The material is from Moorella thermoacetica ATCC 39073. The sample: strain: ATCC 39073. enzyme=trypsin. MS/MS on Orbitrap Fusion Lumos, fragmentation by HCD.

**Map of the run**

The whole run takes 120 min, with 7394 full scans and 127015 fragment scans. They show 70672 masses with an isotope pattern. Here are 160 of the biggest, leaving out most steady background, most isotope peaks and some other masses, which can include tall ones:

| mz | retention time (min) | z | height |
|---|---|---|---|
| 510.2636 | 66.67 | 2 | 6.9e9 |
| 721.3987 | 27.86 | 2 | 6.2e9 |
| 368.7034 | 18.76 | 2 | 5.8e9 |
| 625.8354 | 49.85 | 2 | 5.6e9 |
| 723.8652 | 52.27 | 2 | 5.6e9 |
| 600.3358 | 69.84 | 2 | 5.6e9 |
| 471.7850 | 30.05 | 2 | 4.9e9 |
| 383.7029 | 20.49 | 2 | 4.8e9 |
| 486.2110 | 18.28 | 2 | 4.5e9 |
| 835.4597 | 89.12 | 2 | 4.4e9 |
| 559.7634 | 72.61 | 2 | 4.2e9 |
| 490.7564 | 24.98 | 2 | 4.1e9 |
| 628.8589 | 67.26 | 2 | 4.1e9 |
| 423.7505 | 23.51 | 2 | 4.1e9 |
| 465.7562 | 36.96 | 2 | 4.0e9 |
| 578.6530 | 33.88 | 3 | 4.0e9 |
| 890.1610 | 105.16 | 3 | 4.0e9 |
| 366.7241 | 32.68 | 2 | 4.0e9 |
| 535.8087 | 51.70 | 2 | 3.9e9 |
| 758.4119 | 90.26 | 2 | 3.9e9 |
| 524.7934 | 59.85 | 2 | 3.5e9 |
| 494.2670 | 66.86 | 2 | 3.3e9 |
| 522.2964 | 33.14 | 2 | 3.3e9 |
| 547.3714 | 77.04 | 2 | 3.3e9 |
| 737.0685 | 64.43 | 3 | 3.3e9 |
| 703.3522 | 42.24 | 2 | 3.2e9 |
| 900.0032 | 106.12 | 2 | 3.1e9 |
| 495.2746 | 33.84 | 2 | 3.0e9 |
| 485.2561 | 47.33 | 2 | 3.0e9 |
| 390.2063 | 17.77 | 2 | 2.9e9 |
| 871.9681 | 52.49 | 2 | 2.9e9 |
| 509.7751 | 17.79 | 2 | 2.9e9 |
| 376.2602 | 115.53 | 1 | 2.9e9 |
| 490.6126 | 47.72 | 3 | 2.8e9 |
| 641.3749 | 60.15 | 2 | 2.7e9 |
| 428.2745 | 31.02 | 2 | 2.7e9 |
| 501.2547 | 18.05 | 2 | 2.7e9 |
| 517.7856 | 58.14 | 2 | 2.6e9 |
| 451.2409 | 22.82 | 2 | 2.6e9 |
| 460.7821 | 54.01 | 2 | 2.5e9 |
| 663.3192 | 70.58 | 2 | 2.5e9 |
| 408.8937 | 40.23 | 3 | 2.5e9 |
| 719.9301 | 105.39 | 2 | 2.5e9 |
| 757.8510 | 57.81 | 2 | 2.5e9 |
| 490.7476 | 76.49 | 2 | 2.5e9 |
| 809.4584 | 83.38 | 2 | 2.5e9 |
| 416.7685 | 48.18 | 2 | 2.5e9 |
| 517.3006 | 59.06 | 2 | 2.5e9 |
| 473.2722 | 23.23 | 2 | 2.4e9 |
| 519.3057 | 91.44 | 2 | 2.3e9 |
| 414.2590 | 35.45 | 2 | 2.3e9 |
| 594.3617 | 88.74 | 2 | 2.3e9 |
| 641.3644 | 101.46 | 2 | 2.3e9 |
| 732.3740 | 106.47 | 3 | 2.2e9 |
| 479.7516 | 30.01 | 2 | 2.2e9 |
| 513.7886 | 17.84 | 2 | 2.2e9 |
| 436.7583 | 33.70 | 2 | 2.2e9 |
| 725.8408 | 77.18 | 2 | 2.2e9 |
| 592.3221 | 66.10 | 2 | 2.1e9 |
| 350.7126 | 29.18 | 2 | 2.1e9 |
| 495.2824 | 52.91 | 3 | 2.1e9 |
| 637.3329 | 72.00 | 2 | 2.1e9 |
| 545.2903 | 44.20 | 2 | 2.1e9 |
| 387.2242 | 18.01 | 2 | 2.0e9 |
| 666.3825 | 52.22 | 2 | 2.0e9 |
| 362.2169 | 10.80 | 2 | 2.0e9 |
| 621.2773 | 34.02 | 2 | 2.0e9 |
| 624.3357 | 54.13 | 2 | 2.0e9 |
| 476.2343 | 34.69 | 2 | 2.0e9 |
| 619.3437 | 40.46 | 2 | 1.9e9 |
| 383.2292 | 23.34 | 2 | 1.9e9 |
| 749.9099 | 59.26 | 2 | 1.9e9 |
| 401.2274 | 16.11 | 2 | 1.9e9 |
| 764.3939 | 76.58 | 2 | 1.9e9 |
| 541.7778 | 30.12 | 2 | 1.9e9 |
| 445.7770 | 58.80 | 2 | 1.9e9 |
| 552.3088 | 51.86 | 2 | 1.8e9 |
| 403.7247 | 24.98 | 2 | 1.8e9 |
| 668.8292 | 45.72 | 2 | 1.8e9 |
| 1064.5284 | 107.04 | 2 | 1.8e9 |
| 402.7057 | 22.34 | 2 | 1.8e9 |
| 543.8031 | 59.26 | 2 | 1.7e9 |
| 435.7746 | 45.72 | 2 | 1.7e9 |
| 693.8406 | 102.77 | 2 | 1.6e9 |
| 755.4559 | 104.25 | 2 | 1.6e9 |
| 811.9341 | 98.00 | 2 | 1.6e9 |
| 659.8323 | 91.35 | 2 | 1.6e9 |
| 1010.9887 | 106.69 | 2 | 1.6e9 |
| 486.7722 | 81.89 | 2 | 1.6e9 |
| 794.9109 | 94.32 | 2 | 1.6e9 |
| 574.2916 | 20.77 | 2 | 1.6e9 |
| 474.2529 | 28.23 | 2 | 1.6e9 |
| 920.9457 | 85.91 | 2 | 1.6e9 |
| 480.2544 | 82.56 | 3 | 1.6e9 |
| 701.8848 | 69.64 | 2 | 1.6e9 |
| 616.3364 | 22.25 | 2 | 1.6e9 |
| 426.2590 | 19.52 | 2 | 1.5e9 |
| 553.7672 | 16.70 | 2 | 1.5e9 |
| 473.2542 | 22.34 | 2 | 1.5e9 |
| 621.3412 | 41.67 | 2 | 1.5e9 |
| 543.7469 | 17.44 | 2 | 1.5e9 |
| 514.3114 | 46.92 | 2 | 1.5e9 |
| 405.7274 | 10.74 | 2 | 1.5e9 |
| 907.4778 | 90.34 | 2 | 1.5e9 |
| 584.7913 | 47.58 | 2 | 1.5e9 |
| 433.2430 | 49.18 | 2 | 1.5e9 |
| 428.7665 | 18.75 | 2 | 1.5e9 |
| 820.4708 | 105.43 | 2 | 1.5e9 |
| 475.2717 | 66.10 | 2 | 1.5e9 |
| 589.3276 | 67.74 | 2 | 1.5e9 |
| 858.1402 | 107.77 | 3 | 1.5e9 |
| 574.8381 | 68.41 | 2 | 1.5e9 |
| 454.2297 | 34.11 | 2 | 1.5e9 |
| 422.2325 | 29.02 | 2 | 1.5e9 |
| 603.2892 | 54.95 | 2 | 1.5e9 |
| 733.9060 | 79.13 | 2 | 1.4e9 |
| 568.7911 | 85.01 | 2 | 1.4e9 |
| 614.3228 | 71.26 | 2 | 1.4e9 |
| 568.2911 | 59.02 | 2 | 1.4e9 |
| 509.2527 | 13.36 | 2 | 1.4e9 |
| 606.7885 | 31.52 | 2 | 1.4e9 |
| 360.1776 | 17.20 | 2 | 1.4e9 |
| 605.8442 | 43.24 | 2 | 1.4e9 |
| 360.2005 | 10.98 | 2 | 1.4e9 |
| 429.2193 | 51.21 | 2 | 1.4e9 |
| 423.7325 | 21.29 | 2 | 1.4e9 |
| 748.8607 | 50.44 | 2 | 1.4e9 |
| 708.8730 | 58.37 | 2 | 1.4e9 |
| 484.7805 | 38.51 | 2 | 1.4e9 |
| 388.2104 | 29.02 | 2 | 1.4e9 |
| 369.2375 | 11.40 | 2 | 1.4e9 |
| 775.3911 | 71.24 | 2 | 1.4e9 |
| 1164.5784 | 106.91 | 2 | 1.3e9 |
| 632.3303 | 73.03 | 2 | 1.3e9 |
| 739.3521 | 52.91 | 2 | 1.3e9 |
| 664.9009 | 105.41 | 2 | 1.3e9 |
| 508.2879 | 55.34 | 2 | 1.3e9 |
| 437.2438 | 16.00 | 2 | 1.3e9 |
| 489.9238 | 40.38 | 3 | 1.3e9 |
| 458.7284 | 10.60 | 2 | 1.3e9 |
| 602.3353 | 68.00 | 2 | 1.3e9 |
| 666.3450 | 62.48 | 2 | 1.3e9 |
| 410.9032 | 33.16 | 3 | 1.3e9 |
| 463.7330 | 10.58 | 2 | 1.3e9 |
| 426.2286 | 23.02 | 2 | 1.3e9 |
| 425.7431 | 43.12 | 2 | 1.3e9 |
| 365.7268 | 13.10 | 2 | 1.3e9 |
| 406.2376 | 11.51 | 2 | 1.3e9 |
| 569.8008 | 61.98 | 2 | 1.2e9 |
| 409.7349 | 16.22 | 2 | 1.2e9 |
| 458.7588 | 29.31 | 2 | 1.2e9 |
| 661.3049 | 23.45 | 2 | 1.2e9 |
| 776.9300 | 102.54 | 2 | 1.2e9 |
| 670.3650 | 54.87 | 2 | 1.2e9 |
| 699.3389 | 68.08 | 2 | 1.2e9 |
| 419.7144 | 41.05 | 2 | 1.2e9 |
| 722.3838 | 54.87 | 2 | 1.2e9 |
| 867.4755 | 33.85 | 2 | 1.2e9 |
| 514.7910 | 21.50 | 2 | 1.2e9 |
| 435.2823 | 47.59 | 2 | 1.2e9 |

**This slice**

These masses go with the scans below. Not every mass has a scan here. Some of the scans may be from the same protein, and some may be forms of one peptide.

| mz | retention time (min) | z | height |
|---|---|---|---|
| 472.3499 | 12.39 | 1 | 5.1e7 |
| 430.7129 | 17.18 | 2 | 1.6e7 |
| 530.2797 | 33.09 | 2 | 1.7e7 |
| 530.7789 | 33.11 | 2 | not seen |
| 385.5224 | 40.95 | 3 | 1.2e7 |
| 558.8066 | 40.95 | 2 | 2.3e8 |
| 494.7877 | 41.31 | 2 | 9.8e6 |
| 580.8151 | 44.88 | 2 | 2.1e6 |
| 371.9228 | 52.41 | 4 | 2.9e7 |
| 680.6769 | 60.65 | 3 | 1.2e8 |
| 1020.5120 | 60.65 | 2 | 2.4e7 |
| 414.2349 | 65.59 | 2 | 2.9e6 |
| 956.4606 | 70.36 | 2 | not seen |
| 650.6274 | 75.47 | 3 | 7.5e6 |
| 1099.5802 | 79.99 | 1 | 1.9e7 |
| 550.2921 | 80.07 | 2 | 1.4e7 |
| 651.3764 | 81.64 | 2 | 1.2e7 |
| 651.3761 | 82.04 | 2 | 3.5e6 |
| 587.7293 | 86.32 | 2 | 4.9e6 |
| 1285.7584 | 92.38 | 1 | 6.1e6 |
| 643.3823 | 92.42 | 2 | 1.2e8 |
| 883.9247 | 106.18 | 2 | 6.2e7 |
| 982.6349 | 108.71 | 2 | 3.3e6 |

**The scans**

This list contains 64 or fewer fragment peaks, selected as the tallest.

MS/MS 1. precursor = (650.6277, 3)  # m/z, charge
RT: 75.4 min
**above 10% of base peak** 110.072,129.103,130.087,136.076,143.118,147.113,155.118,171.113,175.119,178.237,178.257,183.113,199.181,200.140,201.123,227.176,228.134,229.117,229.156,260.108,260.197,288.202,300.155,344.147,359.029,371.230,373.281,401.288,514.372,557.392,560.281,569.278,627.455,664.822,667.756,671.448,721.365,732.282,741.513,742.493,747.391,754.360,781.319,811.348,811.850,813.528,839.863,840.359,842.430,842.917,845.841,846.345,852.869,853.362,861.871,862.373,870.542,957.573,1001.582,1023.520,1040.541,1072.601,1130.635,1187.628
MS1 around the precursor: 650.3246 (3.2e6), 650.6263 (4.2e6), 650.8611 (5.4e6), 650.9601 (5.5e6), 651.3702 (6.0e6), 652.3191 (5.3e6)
Ion assignments: 147.113 -> y1+, 260.197 -> y2+, 754.360 -> y6+, 811.348 -> y14++, 861.871 -> y15++, 228.134 -> b2+, 129.103 -> y1-H2O+, 130.087 -> y1-NH3+, 371.230 -> y3-H2O+, 852.869 -> y15-H2O++, 853.362 -> y15-NH3++, 200.140 -> a2+, 136.076 -> Imm-Y, 811.850 -> y14++ 13C, 862.373 -> y15++ 13C
Plausible peptides:
  NITSEVDQTGLSYDELK with a calcium ion in place of two protons (+37.947 Da) (unlocalised) [0.40]
Source protein: Predicted D-glycerate permease (Moth_0895, Q2RK27), if the peptide is right

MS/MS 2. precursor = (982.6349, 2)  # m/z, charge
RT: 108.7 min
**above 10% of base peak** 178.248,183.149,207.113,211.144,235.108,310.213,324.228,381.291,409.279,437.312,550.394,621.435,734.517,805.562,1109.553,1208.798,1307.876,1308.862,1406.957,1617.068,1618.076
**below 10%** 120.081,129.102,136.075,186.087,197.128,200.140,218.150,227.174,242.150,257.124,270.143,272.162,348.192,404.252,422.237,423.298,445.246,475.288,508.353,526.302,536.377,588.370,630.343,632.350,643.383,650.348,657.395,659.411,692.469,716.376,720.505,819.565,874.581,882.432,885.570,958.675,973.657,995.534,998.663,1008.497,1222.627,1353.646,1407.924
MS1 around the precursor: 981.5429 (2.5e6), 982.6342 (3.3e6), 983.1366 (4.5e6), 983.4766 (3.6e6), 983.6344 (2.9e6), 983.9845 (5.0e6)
Ion assignments: 218.150 -> y2+, 404.252 -> y4+, 475.288 -> y5+, 588.370 -> y6+, 659.411 -> y7+, 885.570 -> y9+, 998.663 -> y10+, 1208.798 -> y12+, 1307.876 -> y13+, 1406.957 -> y14+, 1617.068 -> y16+, 235.108 -> b2+, 348.192 -> b3+, 445.246 -> b4+, 657.395 -> b6+, 129.102 -> y1-H2O+, 200.140 -> y2-H2O+, 207.113 -> a2+, 272.162 -> IAS internal, 310.213 -> PIV internal, 324.228 -> LPI internal, 409.279 -> PIVV internal, 423.298 -> LPIV internal, 437.312 -> PIIL internal, 550.394 -> PIILI internal, 621.435 -> PIILIA internal, 120.081 -> Imm-F, 1618.076 -> y16+ 13C
Plausible peptides:
  SFLPIVVPIILIAIASVAK [0.99]
Source protein: Predicted D-glycerate permease (Moth_0895, Q2RK27)
Further peaks fit a co-eluting peptide: GQAAGDLMITESAAEVFQK, 2+, precursor 983.48. Ions: 186.087 -> b2+, 257.124 -> b3+, 422.237 -> y3+, 650.348 -> y5+, 1008.497 -> y9+, 1109.553 -> y10+, 1222.627 -> y11+

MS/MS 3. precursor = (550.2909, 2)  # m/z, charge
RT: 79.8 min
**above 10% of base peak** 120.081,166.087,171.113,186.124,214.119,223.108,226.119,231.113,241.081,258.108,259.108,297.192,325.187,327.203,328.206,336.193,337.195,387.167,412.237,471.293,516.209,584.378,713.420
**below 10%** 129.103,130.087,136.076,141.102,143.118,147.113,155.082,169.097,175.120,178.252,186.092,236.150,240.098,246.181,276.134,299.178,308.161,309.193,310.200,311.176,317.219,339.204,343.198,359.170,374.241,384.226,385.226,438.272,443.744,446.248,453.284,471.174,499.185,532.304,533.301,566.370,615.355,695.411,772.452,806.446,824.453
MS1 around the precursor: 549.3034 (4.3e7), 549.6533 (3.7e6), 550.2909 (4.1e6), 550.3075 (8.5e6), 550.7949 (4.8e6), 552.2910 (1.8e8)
Ion assignments: 147.113 -> y1+, 246.181 -> y2+, 317.219 -> y3+, 374.241 -> y4+, 471.293 -> y5+, 236.150 -> y5++, 584.378 -> y6+, 713.420 -> y7+, 259.108 -> b2+, 387.167 -> b3+, 516.209 -> b4+, 129.103 -> y1-H2O+, 130.087 -> y1-NH3+, 695.411 -> y7-H2O+, 824.453 -> y8-NH3+, 412.237 -> y8-H2O++, 499.185 -> b4-NH3+, 231.113 -> a2+, 359.170 -> a3+, 143.118 -> AV-CO internal, 155.082 -> PG internal, 171.113 -> AV internal, 226.119 -> PGA internal, 240.098 -> QE-H2O internal, 258.108 -> QE internal, 276.134 -> FQ internal, 325.187 -> PGAV internal, 339.204 -> LPGA internal, 120.081 -> Imm-F
Plausible peptides:
  [-17.0265]-QFQELPGAVK [0.99]
Source protein: Predicted D-glycerate permease (Moth_0895, Q2RK27)

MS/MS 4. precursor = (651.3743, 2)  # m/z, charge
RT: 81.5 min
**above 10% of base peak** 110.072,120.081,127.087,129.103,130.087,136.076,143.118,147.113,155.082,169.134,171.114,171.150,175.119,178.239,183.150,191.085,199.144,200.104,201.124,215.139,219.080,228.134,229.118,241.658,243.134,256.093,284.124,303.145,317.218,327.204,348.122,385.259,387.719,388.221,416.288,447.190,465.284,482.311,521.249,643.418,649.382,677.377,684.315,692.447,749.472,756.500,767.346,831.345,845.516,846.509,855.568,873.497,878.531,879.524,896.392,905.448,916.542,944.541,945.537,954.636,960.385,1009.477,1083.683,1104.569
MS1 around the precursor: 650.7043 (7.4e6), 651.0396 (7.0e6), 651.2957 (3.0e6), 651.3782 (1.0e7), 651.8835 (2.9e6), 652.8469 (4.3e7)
Ion assignments: 147.113 -> y1+, 317.218 -> y3+, 416.288 -> y4+, 643.418 -> y6+, 756.500 -> y7+, 855.568 -> y8+, 954.636 -> y9+, 1083.683 -> y10+, 219.080 -> b2+, 348.122 -> b3+, 447.190 -> b4+, 129.103 -> y1-H2O+, 130.087 -> y1-NH3+, 155.082 -> b2-CH4SO+, 284.124 -> b3-CH4SO+, 191.085 -> a2+, 327.204 -> VLN internal
Plausible peptides:
  M[+15.9949]AEVVLNIVGIK [0.90]
Source protein: Predicted D-glycerate permease (Moth_0895, Q2RK27)
Further peaks fit a co-eluting peptide: YRPFLPVAQEGPLPPLR, 3+, precursor 650.70. Ions: 175.119 -> y1+, 385.259 -> y3+, 482.311 -> y4+, 677.377 -> b5+, 692.447 -> y6+, 749.472 -> y7+, 873.497 -> b7+, 944.541 -> b8+

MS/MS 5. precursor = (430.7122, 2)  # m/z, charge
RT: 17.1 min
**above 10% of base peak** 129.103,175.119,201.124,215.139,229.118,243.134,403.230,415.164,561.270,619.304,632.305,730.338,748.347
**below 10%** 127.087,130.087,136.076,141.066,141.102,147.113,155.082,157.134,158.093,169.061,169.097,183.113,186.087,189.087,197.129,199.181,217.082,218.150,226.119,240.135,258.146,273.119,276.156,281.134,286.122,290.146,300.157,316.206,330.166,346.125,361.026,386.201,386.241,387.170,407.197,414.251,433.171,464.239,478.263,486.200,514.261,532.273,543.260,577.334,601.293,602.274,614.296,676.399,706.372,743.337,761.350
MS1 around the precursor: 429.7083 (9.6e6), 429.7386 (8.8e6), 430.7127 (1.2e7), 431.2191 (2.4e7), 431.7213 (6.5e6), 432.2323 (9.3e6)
Ion assignments: none
Plausible peptides: no reliable match
Seems to contain ions of: LESEIDR, 2+, precursor 431.22. Ions: 175.119 -> y1+, 243.134 -> b2+, 290.146 -> y2+, 330.166 -> b3+, 403.230 -> y3+, 532.273 -> y4+, 619.304 -> y5+, 748.347 -> y6+

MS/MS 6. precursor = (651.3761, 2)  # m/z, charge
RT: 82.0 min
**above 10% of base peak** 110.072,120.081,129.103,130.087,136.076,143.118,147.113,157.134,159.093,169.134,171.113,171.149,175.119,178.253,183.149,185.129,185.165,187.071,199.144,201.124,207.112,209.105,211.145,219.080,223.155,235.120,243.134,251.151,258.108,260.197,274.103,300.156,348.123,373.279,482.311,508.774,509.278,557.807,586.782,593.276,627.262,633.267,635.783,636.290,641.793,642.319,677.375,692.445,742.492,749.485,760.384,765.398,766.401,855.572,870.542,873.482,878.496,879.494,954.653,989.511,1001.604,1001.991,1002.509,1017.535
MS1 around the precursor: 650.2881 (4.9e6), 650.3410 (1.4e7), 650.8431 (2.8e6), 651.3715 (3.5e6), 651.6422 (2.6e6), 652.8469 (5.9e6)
Same precursor as scan 4. The peaks in common include that scan's b2+, b3+, y1+ and y8+.
Ion assignments: 147.113 -> y1+, 260.197 -> y2+, 855.572 -> y8+, 219.080 -> b2+, 348.123 -> b3+, 129.103 -> y1-H2O+, 130.087 -> y1-NH3+
Plausible peptides:
  M[+15.9949]AEVVLNIVGIK [0.75]
Source protein: Predicted D-glycerate permease (Moth_0895, Q2RK27), if the peptide is right

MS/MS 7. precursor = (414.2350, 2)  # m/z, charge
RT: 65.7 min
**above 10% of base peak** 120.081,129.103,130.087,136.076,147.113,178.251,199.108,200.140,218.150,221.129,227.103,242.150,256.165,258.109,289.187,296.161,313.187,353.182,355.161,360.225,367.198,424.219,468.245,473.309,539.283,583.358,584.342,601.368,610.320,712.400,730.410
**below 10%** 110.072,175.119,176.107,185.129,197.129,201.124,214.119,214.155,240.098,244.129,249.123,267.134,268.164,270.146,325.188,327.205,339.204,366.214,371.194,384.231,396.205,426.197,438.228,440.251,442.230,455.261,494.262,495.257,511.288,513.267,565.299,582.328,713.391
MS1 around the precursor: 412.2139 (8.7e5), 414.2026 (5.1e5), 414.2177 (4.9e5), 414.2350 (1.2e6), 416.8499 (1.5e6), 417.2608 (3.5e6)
Ion assignments: 147.113 -> y1+, 218.150 -> y2+, 289.187 -> y3+, 360.225 -> y4+, 473.309 -> y5+, 601.368 -> y6+, 730.410 -> y7+, 227.103 -> b2+, 355.161 -> b3+, 468.245 -> b4+, 539.283 -> b5+, 610.320 -> b6+, 129.103 -> y1-H2O+, 130.087 -> y1-NH3+, 200.140 -> y2-H2O+, 201.124 -> y2-NH3+, 584.342 -> y6-NH3+, 712.400 -> y7-H2O+, 199.108 -> a2+, 440.251 -> a4+, 511.288 -> a5+, 582.328 -> a6+, 185.129 -> LA internal, 214.119 -> AAA internal, 214.155 -> QL-CO internal, 240.098 -> EQ-H2O internal, 242.150 -> QL internal, 256.165 -> LAA internal, 258.109 -> EQ internal, 313.187 -> QLA internal, 327.205 -> LAAA internal, 353.182 -> EQL-H2O internal, 371.194 -> EQL internal, 442.230 -> EQLA internal
Plausible peptides:
  PEQLAAAK [0.99]
Source protein: Predicted D-glycerate permease (Moth_0895, Q2RK27)

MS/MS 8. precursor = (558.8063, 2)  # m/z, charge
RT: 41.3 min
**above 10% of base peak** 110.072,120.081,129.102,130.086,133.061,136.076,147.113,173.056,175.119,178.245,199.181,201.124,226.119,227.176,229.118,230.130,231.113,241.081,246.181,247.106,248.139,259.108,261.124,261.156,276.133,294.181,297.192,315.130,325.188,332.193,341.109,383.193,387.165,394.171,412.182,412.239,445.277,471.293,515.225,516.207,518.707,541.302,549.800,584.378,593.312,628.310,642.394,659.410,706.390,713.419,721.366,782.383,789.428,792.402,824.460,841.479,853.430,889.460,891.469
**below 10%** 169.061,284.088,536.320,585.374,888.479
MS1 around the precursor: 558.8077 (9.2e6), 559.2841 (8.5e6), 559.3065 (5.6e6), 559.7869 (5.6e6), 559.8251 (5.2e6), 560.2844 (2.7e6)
Against scan 3, this peptide measures about 17.03 Da heavier. Recurring here: that scan's y1+, y2+, y5+, y6+ and y7+. Moved by the same mass: scan 3's b2+ to 276.133.
Ion assignments: 147.113 -> y1+, 246.181 -> y2+, 471.293 -> y5+, 584.378 -> y6+, 713.419 -> y7+, 841.479 -> y8+, 276.133 -> b2+, 129.102 -> y1-H2O+, 130.086 -> y1-NH3+, 824.460 -> y8-NH3+, 412.239 -> y8-H2O++, 259.108 -> b2-NH3+, 387.165 -> b3-NH3+, 515.225 -> b4-H2O+, 516.207 -> b4-NH3+, 628.310 -> b5-H2O+, 782.383 -> b7-H2O+, 248.139 -> a2+, 549.800 -> precursor-H2O++, 226.119 -> PGA internal, 325.188 -> PGAV internal, 120.081 -> Imm-F
Plausible peptides:
  QFQELPGAVK [0.99]
Source protein: Predicted D-glycerate permease (Moth_0895, Q2RK27)
Further peaks fit a co-eluting peptide: EGDGVTILAGGK, 2+, precursor 558.80. Ions: 261.156 -> y3+, 332.193 -> y4+, 445.277 -> y5+, 659.410 -> y7+

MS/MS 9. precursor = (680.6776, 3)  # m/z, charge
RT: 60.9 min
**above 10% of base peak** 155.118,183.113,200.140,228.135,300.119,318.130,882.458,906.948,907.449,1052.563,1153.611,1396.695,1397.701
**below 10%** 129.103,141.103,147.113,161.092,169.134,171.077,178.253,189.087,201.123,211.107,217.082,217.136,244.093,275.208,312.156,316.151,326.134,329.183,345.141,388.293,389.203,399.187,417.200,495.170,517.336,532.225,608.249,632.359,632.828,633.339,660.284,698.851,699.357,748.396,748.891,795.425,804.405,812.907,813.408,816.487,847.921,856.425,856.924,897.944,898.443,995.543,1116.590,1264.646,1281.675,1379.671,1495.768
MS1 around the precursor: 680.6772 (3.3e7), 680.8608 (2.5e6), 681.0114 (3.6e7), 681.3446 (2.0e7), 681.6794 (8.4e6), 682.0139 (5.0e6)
Ion assignments: 147.113 -> y1+, 275.208 -> y2+, 388.293 -> y3+, 517.336 -> y4+, 632.359 -> y5+, 795.425 -> y6+, 882.458 -> y7+, 995.543 -> y8+, 1052.563 -> y9+, 1153.611 -> y10+, 1281.675 -> y11+, 1396.695 -> y12+, 698.851 -> y12++, 1495.768 -> y13+, 812.907 -> y14++, 856.425 -> y15++, 906.948 -> y16++, 228.135 -> b2+, 329.183 -> b3+, 129.103 -> y1-H2O+, 1264.646 -> y11-NH3+, 632.828 -> y11-NH3++, 1379.671 -> y12-NH3+, 897.944 -> y16-H2O++, 898.443 -> y16-NH3++, 211.107 -> b2-NH3+, 312.156 -> b3-NH3+, 399.187 -> b4-NH3+, 200.140 -> a2+, 161.092 -> TS-CO internal, 171.077 -> TS-H2O internal, 183.113 -> LS-H2O internal, 189.087 -> TS internal, 201.123 -> LS internal, 217.082 -> SE internal, 244.093 -> DQ internal, 300.119 -> TSE-H2O internal, 316.151 -> SEV internal, 318.130 -> TSE internal, 345.141 -> DQT internal, 417.200 -> TSEV internal, 495.170 -> SYDE internal, 699.357 -> y12++ 13C, 813.408 -> y14++ 13C, 856.924 -> y15++ 13C, 1397.701 -> y12+ 13C
Plausible peptides:
  NITSEVDQTGLSYDELKK [0.99]
Source protein: Predicted D-glycerate permease (Moth_0895, Q2RK27)

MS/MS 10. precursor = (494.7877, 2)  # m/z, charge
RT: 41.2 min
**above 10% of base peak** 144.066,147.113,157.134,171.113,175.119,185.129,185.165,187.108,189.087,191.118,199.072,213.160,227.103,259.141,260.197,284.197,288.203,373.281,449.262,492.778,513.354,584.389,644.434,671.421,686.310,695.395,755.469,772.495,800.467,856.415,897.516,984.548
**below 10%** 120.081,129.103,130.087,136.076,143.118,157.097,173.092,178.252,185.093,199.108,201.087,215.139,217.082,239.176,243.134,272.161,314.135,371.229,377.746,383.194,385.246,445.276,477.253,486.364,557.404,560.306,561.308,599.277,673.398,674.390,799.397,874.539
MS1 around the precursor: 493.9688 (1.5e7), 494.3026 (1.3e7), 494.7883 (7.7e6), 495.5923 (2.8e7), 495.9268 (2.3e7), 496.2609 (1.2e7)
Ion assignments: none
Plausible peptides: unidentified
Seems to contain ions of: IVAIVSPESAPIKR, 3+, precursor 493.97. Ions: 175.119 -> y1+, 213.160 -> b2+, 284.197 -> b3+, 513.354 -> y4+, 584.389 -> y5+, 671.421 -> y6+, 800.467 -> y7+, 897.516 -> y8+, 984.548 -> y9+

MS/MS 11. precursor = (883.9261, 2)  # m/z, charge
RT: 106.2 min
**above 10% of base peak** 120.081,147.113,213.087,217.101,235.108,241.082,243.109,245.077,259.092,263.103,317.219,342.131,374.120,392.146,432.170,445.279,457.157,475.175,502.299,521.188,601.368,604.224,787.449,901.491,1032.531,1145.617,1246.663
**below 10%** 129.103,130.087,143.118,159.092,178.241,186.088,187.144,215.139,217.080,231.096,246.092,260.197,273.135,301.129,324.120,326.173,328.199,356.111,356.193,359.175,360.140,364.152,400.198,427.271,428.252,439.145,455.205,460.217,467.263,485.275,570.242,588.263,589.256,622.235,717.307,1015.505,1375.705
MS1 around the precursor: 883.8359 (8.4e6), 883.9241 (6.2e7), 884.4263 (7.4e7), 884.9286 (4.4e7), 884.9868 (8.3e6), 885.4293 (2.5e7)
Ion assignments: 147.113 -> y1+, 260.197 -> y2+, 317.219 -> y3+, 445.279 -> y4+, 502.299 -> y5+, 601.368 -> y6+, 787.449 -> y7+, 901.491 -> y8+, 1032.531 -> y9+, 1145.617 -> y10+, 1246.663 -> y11+, 1375.705 -> y12+, 263.103 -> b2+, 392.146 -> b3+, 521.188 -> b4+, 622.235 -> b5+, 129.103 -> y1-H2O+, 130.087 -> y1-NH3+, 428.252 -> y4-NH3+, 485.275 -> y5-NH3+, 1015.505 -> y9-NH3+, 604.224 -> b5-H2O+, 717.307 -> b6-H2O+, 235.108 -> a2+, 364.152 -> a3+, 186.088 -> GQ internal, 187.144 -> TL-CO internal, 213.087 -> ET-H2O internal, 215.139 -> TL internal, 231.096 -> ET internal, 241.082 -> EE-H2O internal, 243.109 -> GQG internal, 245.077 -> DE internal, 246.092 -> MN internal, 259.092 -> EE internal, 273.135 -> NW-CO internal, 301.129 -> NW internal, 342.131 -> EET-H2O internal, 356.111 -> DEE-H2O internal, 356.193 -> GQGI internal, 359.175 -> LMN internal, 360.140 -> EET internal, 374.120 -> DEE internal, 400.198 -> NWV internal, 432.170 -> MNW internal, 120.081 -> Imm-F, 159.092 -> Imm-W
Plausible peptides:
  FDEETLMNWVGQGIK [0.99]
Source protein: Predicted D-glycerate permease (Moth_0895, Q2RK27)

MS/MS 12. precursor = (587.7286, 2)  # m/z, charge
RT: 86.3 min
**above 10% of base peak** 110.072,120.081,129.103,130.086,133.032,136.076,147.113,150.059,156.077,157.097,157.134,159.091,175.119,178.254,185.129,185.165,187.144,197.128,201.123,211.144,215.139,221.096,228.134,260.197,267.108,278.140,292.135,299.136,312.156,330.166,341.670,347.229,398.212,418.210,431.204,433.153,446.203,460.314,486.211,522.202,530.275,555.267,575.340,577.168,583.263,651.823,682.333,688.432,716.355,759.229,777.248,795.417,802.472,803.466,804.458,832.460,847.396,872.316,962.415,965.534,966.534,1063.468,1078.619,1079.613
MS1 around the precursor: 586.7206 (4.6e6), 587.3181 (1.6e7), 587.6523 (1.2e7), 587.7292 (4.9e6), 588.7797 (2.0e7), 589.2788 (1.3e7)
Ion assignments: none
Plausible peptides: none found

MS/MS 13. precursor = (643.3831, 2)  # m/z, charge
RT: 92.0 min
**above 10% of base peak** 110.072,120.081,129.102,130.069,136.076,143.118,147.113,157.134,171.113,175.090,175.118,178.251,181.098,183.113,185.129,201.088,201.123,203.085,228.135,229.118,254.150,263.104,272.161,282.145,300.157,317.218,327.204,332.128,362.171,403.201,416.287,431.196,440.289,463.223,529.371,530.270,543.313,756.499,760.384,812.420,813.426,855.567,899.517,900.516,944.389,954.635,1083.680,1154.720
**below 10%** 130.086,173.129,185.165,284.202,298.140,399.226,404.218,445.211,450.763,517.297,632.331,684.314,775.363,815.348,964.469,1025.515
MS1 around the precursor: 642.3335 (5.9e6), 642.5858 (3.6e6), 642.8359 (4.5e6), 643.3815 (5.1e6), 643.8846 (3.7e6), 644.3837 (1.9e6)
Relative to scan 4, this peptide measures about 15.98 Da lighter. Recurring here: that scan's y1+, y3+, y4+, y7+, y8+, y9+ and y10+.
Ion assignments: 147.113 -> y1+, 317.218 -> y3+, 416.287 -> y4+, 529.371 -> y5+, 756.499 -> y7+, 855.567 -> y8+, 954.635 -> y9+, 1083.680 -> y10+, 1154.720 -> y11+, 203.085 -> b2+, 332.128 -> b3+, 431.196 -> b4+, 530.270 -> b5+, 129.102 -> y1-H2O+, 130.086 -> y1-NH3+, 175.090 -> a2+, 403.201 -> a4+, 143.118 -> GI-CO internal, 171.113 -> GI internal, 201.088 -> AE internal, 201.123 -> EV-CO internal, 228.135 -> LN internal, 229.118 -> EV internal, 282.145 -> AEV-H2O internal, 300.157 -> AEV internal, 327.204 -> VLN internal, 399.226 -> AEVV internal, 440.289 -> VLNI internal
Plausible peptides:
  MAEVVLNIVGIK [0.99]
Source protein: Predicted D-glycerate permease (Moth_0895, Q2RK27)

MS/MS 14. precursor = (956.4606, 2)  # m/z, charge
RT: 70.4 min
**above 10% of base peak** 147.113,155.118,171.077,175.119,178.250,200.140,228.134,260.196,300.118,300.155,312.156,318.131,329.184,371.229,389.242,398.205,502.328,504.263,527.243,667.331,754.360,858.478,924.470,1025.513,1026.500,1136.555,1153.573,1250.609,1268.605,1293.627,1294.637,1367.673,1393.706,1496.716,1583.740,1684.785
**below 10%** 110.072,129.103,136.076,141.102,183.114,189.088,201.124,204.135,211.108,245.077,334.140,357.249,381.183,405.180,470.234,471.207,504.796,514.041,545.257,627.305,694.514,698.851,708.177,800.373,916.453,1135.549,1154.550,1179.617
Compared with scan 9, this peptide measures about 128.10 Da lighter. Shared peaks include that scan's b2+, b3+ and y1+. Moved by the same mass: that scan's y3+ to 260.196 (y2+ here), y5+ to 504.263 (y4+ here), y6+ to 667.331 (y5+ here), y7+ to 754.360 (y6+ here), y9+ to 924.470 (y8+ here).
Ion assignments: 147.113 -> y1+, 260.196 -> y2+, 389.242 -> y3+, 504.263 -> y4+, 667.331 -> y5+, 754.360 -> y6+, 924.470 -> y8+, 1025.513 -> y9+, 1153.573 -> y10+, 1268.605 -> y11+, 1367.673 -> y12+, 1496.716 -> y13+, 1583.740 -> y14+, 1684.785 -> y15+, 228.134 -> b2+, 329.184 -> b3+, 545.257 -> b5+, 129.103 -> y1-H2O+, 371.229 -> y3-H2O+, 1135.549 -> y10-H2O+, 1136.555 -> y10-NH3+, 1250.609 -> y11-H2O+, 211.108 -> b2-NH3+, 312.156 -> b3-NH3+, 398.205 -> b4-H2O+, 527.243 -> b5-H2O+, 627.305 -> b6-NH3+, 200.140 -> a2+, 171.077 -> TS-H2O internal, 183.114 -> LS-H2O internal, 189.088 -> TS internal, 201.124 -> LS internal, 245.077 -> DE internal, 300.118 -> TSE-H2O internal, 318.131 -> TSE internal, 136.076 -> Imm-Y
Plausible peptides:
  NITSEVDQTGLSYDELK [0.99]
Source protein: Predicted D-glycerate permease (Moth_0895, Q2RK27)

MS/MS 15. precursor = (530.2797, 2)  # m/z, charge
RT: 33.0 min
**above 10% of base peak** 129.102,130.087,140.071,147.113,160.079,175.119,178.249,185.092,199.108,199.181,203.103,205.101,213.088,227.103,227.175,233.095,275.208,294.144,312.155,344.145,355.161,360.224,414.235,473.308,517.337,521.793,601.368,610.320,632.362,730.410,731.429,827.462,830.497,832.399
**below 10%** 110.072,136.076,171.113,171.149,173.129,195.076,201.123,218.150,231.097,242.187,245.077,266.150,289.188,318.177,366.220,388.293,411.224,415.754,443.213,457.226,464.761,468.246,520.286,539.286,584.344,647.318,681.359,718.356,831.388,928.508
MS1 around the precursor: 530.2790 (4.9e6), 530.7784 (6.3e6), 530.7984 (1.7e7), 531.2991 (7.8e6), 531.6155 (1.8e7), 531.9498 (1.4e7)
Compared with scan 7, the neutral mass is about 232.09 Da heavier. The peaks in common include that scan's y1+, y2+, y3+, y4+, y5+, y6+ and y7+.
Ion assignments: 147.113 -> y1+, 218.150 -> y2+, 289.188 -> y3+, 360.224 -> y4+, 473.308 -> y5+, 601.368 -> y6+, 730.410 -> y7+, 827.462 -> y8+, 414.235 -> y8++, 928.508 -> y9+, 464.761 -> y9++, 233.095 -> b2+, 129.102 -> y1-H2O+, 130.087 -> y1-NH3+, 201.123 -> y2-NH3+, 584.344 -> y6-NH3+, 205.101 -> a2+, 355.161 -> PEQ internal, 468.246 -> PEQL internal, 539.286 -> PEQLA internal, 610.320 -> PEQLAA internal
Plausible peptides:
  MTPEQLAAAK [0.99]
Source protein: Predicted D-glycerate permease (Moth_0895, Q2RK27)

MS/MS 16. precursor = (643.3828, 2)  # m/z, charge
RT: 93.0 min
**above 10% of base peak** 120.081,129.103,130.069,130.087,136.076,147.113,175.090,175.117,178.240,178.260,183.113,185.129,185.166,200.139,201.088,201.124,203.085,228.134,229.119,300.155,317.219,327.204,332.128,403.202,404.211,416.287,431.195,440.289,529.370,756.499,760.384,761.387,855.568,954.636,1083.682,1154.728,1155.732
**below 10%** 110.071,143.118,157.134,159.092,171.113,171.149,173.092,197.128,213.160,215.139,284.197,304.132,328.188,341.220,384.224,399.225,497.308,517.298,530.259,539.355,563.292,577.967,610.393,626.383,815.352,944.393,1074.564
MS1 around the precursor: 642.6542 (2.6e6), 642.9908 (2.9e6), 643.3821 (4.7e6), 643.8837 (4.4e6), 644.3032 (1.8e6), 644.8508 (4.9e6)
The same precursor as scan 13. Shared peaks include scan 13's y1+, y3+, y4+, y5+, y7+, y8+, y9+ and y10+.
Ion assignments: 147.113 -> y1+, 317.219 -> y3+, 416.287 -> y4+, 529.370 -> y5+, 756.499 -> y7+, 855.568 -> y8+, 954.636 -> y9+, 1083.682 -> y10+, 203.085 -> b2+, 332.128 -> b3+, 431.195 -> b4+, 129.103 -> y1-H2O+, 130.087 -> y1-NH3+, 626.383 -> y6-NH3+, 175.090 -> a2+, 304.132 -> a3+, 403.202 -> a4+, 143.118 -> GI-CO internal, 171.113 -> GI internal, 173.092 -> AE-CO internal, 185.166 -> VL-CO internal, 200.139 -> LN-CO internal, 201.088 -> AE internal, 201.124 -> EV-CO internal, 213.160 -> VL internal, 228.134 -> LN internal, 229.119 -> EV internal, 300.155 -> AEV internal, 327.204 -> VLN internal, 328.188 -> EVV internal, 341.220 -> LNI internal, 384.224 -> NIVG internal, 399.225 -> AEVV internal, 440.289 -> VLNI internal
Plausible peptides:
  MAEVVLNIVGIK [0.99]
Source protein: Predicted D-glycerate permease (Moth_0895, Q2RK27)

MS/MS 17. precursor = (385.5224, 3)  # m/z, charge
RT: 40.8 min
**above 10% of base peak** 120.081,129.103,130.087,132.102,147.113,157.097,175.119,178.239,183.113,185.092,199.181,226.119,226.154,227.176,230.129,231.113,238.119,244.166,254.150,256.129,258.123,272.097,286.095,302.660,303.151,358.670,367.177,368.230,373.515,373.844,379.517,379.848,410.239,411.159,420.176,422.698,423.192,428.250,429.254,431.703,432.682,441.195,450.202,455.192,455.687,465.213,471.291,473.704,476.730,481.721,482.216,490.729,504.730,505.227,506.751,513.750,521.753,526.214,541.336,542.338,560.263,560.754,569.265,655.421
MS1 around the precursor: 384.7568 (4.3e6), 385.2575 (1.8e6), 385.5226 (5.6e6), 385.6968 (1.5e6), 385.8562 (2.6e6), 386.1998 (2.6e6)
Ion assignments: 147.113 -> y1+, 471.291 -> y5+, 513.750 -> y9++, 129.103 -> y1-H2O+, 130.087 -> y1-NH3+, 367.177 -> y7-H2O++, 431.703 -> y8-NH3++, 505.227 -> y9-NH3++, 258.123 -> b2-H2O+, 379.517 -> precursor-H2O+++, 379.848 -> precursor-NH3+++, 120.081 -> Imm-F
Plausible peptides:
  QFQELPGAVK and a calcium ion in place of two protons (+37.947 Da), position not fixed by the fragments [0.40]
Source protein: Predicted D-glycerate permease (Moth_0895, Q2RK27), if the peptide is right

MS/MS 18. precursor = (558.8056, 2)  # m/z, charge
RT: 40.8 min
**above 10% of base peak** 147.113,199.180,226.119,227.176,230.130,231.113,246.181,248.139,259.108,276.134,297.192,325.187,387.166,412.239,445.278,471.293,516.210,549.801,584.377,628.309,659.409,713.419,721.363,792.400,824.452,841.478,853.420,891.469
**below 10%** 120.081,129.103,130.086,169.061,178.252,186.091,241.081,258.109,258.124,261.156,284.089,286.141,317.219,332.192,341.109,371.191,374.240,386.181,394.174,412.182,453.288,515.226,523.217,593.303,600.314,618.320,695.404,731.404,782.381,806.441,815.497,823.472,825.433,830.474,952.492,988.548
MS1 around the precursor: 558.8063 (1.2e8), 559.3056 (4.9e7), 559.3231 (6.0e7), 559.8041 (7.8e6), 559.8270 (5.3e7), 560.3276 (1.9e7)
The same precursor as scan 8 and at about the same time. The peaks in common include scan 8's b2+, y1+, y2+, y5+, y6+, y7+ and y8+.
Ion assignments: 147.113 -> y1+, 246.181 -> y2+, 317.219 -> y3+, 374.240 -> y4+, 471.293 -> y5+, 584.377 -> y6+, 713.419 -> y7+, 841.478 -> y8+, 988.548 -> y9+, 276.134 -> b2+, 129.103 -> y1-H2O+, 130.086 -> y1-NH3+, 695.404 -> y7-H2O+, 823.472 -> y8-H2O+, 824.452 -> y8-NH3+, 412.239 -> y8-H2O++, 258.124 -> b2-H2O+, 259.108 -> b2-NH3+, 386.181 -> b3-H2O+, 387.166 -> b3-NH3+, 515.226 -> b4-H2O+, 516.210 -> b4-NH3+, 628.309 -> b5-H2O+, 782.381 -> b7-H2O+, 853.420 -> b8-H2O+, 952.492 -> b9-H2O+, 248.139 -> a2+, 549.801 -> precursor-H2O++, 226.119 -> PGA internal, 258.109 -> QE internal, 325.187 -> PGAV internal, 371.191 -> QEL internal, 120.081 -> Imm-F
Plausible peptides:
  QFQELPGAVK [0.99]
Source protein: Predicted D-glycerate permease (Moth_0895, Q2RK27)
Further peaks fit a co-eluting peptide: EGDGVTILAGGK, 2+, precursor 558.80. Ions: 261.156 -> y3+, 332.192 -> y4+, 445.278 -> y5+, 659.409 -> y7+, 815.497 -> y9+

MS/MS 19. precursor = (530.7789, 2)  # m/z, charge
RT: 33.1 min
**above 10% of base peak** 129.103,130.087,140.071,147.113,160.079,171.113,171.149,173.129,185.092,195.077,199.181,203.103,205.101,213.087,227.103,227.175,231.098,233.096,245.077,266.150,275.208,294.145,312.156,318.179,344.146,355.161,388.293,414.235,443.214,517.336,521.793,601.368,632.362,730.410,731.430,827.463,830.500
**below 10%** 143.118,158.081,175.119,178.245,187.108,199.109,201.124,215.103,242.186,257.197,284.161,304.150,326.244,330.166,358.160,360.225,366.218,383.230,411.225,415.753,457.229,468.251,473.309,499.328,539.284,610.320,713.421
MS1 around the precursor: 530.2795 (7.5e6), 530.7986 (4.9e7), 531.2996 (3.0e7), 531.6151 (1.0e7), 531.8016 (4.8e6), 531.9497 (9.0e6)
Ion assignments: 147.113 -> y1+, 360.225 -> y4+, 473.309 -> y5+, 601.368 -> y6+, 730.410 -> y7+, 827.463 -> y8+, 414.235 -> y8++, 233.096 -> b2+, 129.103 -> y1-H2O+, 130.087 -> y1-NH3+, 201.124 -> y2-NH3+, 205.101 -> a2+, 355.161 -> PEQ internal, 539.284 -> PEQLA internal, 610.320 -> PEQLAA internal
Plausible peptides:
  MTPEQLAAAK via the M+1 peak [0.99]
Source protein: Predicted D-glycerate permease (Moth_0895, Q2RK27)

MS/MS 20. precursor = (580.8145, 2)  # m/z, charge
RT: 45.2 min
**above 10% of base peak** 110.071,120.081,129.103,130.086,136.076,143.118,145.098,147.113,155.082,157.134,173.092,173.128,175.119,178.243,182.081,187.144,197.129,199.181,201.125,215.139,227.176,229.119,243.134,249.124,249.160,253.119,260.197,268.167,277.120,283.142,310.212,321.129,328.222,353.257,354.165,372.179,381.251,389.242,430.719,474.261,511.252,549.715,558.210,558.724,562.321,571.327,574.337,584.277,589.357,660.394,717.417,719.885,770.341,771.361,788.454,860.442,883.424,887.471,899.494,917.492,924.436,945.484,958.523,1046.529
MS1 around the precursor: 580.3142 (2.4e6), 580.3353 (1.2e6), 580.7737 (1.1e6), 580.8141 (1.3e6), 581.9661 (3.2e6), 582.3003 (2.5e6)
Ion assignments: none
Plausible peptides: unassigned
Seems to contain ions of: LEEAGATVEIK, 2+, precursor 580.31. Ions: 147.113 -> y1+, 243.134 -> b2+, 260.197 -> y2+, 372.179 -> b3+, 389.242 -> y3+, 589.357 -> y5+, 660.394 -> y6+, 717.417 -> y7+, 788.454 -> y8+, 917.492 -> y9+

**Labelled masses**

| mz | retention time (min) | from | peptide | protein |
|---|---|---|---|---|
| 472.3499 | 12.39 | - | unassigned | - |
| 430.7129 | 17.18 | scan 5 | unassigned | - |
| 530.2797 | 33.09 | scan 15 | MTPEQLAAAK | Predicted D-glycerate permease (Q2RK27) |
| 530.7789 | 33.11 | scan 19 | MTPEQLAAAK via the M+1 peak | Predicted D-glycerate permease (Q2RK27) |
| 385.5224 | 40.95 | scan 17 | QFQELPGAVK, carrying a calcium ion in place of two protons (+37.947 Da) at an undetermined site (only a guess) | Predicted D-glycerate permease (Q2RK27), if the peptide is right |
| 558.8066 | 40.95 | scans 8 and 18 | QFQELPGAVK | Predicted D-glycerate permease (Q2RK27) |
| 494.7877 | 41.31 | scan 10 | unassigned | - |
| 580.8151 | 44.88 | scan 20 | unassigned | - |
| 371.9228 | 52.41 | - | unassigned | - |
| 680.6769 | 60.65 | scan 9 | NITSEVDQTGLSYDELKK | Predicted D-glycerate permease (Q2RK27) |
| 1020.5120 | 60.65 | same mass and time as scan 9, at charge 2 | NITSEVDQTGLSYDELKK | Predicted D-glycerate permease (Q2RK27) |
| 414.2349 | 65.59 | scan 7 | PEQLAAAK | Predicted D-glycerate permease (Q2RK27) |
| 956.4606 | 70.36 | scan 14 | NITSEVDQTGLSYDELK | Predicted D-glycerate permease (Q2RK27) |
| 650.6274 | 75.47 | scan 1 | NITSEVDQTGLSYDELK with a calcium ion in place of two protons (+37.947 Da); the site is not settled (only a guess) | Predicted D-glycerate permease (Q2RK27), if the peptide is right |
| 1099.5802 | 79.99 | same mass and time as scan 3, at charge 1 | [-17.0265]-QFQELPGAVK | Predicted D-glycerate permease (Q2RK27) |
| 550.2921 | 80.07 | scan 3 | [-17.0265]-QFQELPGAVK | Predicted D-glycerate permease (Q2RK27) |
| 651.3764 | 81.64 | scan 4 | M[+15.9949]AEVVLNIVGIK | Predicted D-glycerate permease (Q2RK27) |
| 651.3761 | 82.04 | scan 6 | M[+15.9949]AEVVLNIVGIK (uncertain) | Predicted D-glycerate permease (Q2RK27), if the peptide is right |
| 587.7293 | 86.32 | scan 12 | unassigned | - |
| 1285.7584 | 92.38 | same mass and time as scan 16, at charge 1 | MAEVVLNIVGIK | Predicted D-glycerate permease (Q2RK27) |
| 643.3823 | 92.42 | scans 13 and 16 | MAEVVLNIVGIK | Predicted D-glycerate permease (Q2RK27) |
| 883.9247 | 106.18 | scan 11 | FDEETLMNWVGQGIK | Predicted D-glycerate permease (Q2RK27) |
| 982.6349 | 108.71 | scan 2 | SFLPIVVPIILIAIASVAK | Predicted D-glycerate permease (Q2RK27) |

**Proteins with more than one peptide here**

- Scans 2, 3, 4, 7, 8, 9, 11, 13, 14, 15, 16, 18 and 19: 8 peptides of Predicted D-glycerate permease (Moth_0895, Q2RK27). These scans cover residues 1-10, 101-112, 216-262 and 298-312 of its 461 residues. Scans 1, 6 and 17 may belong here too.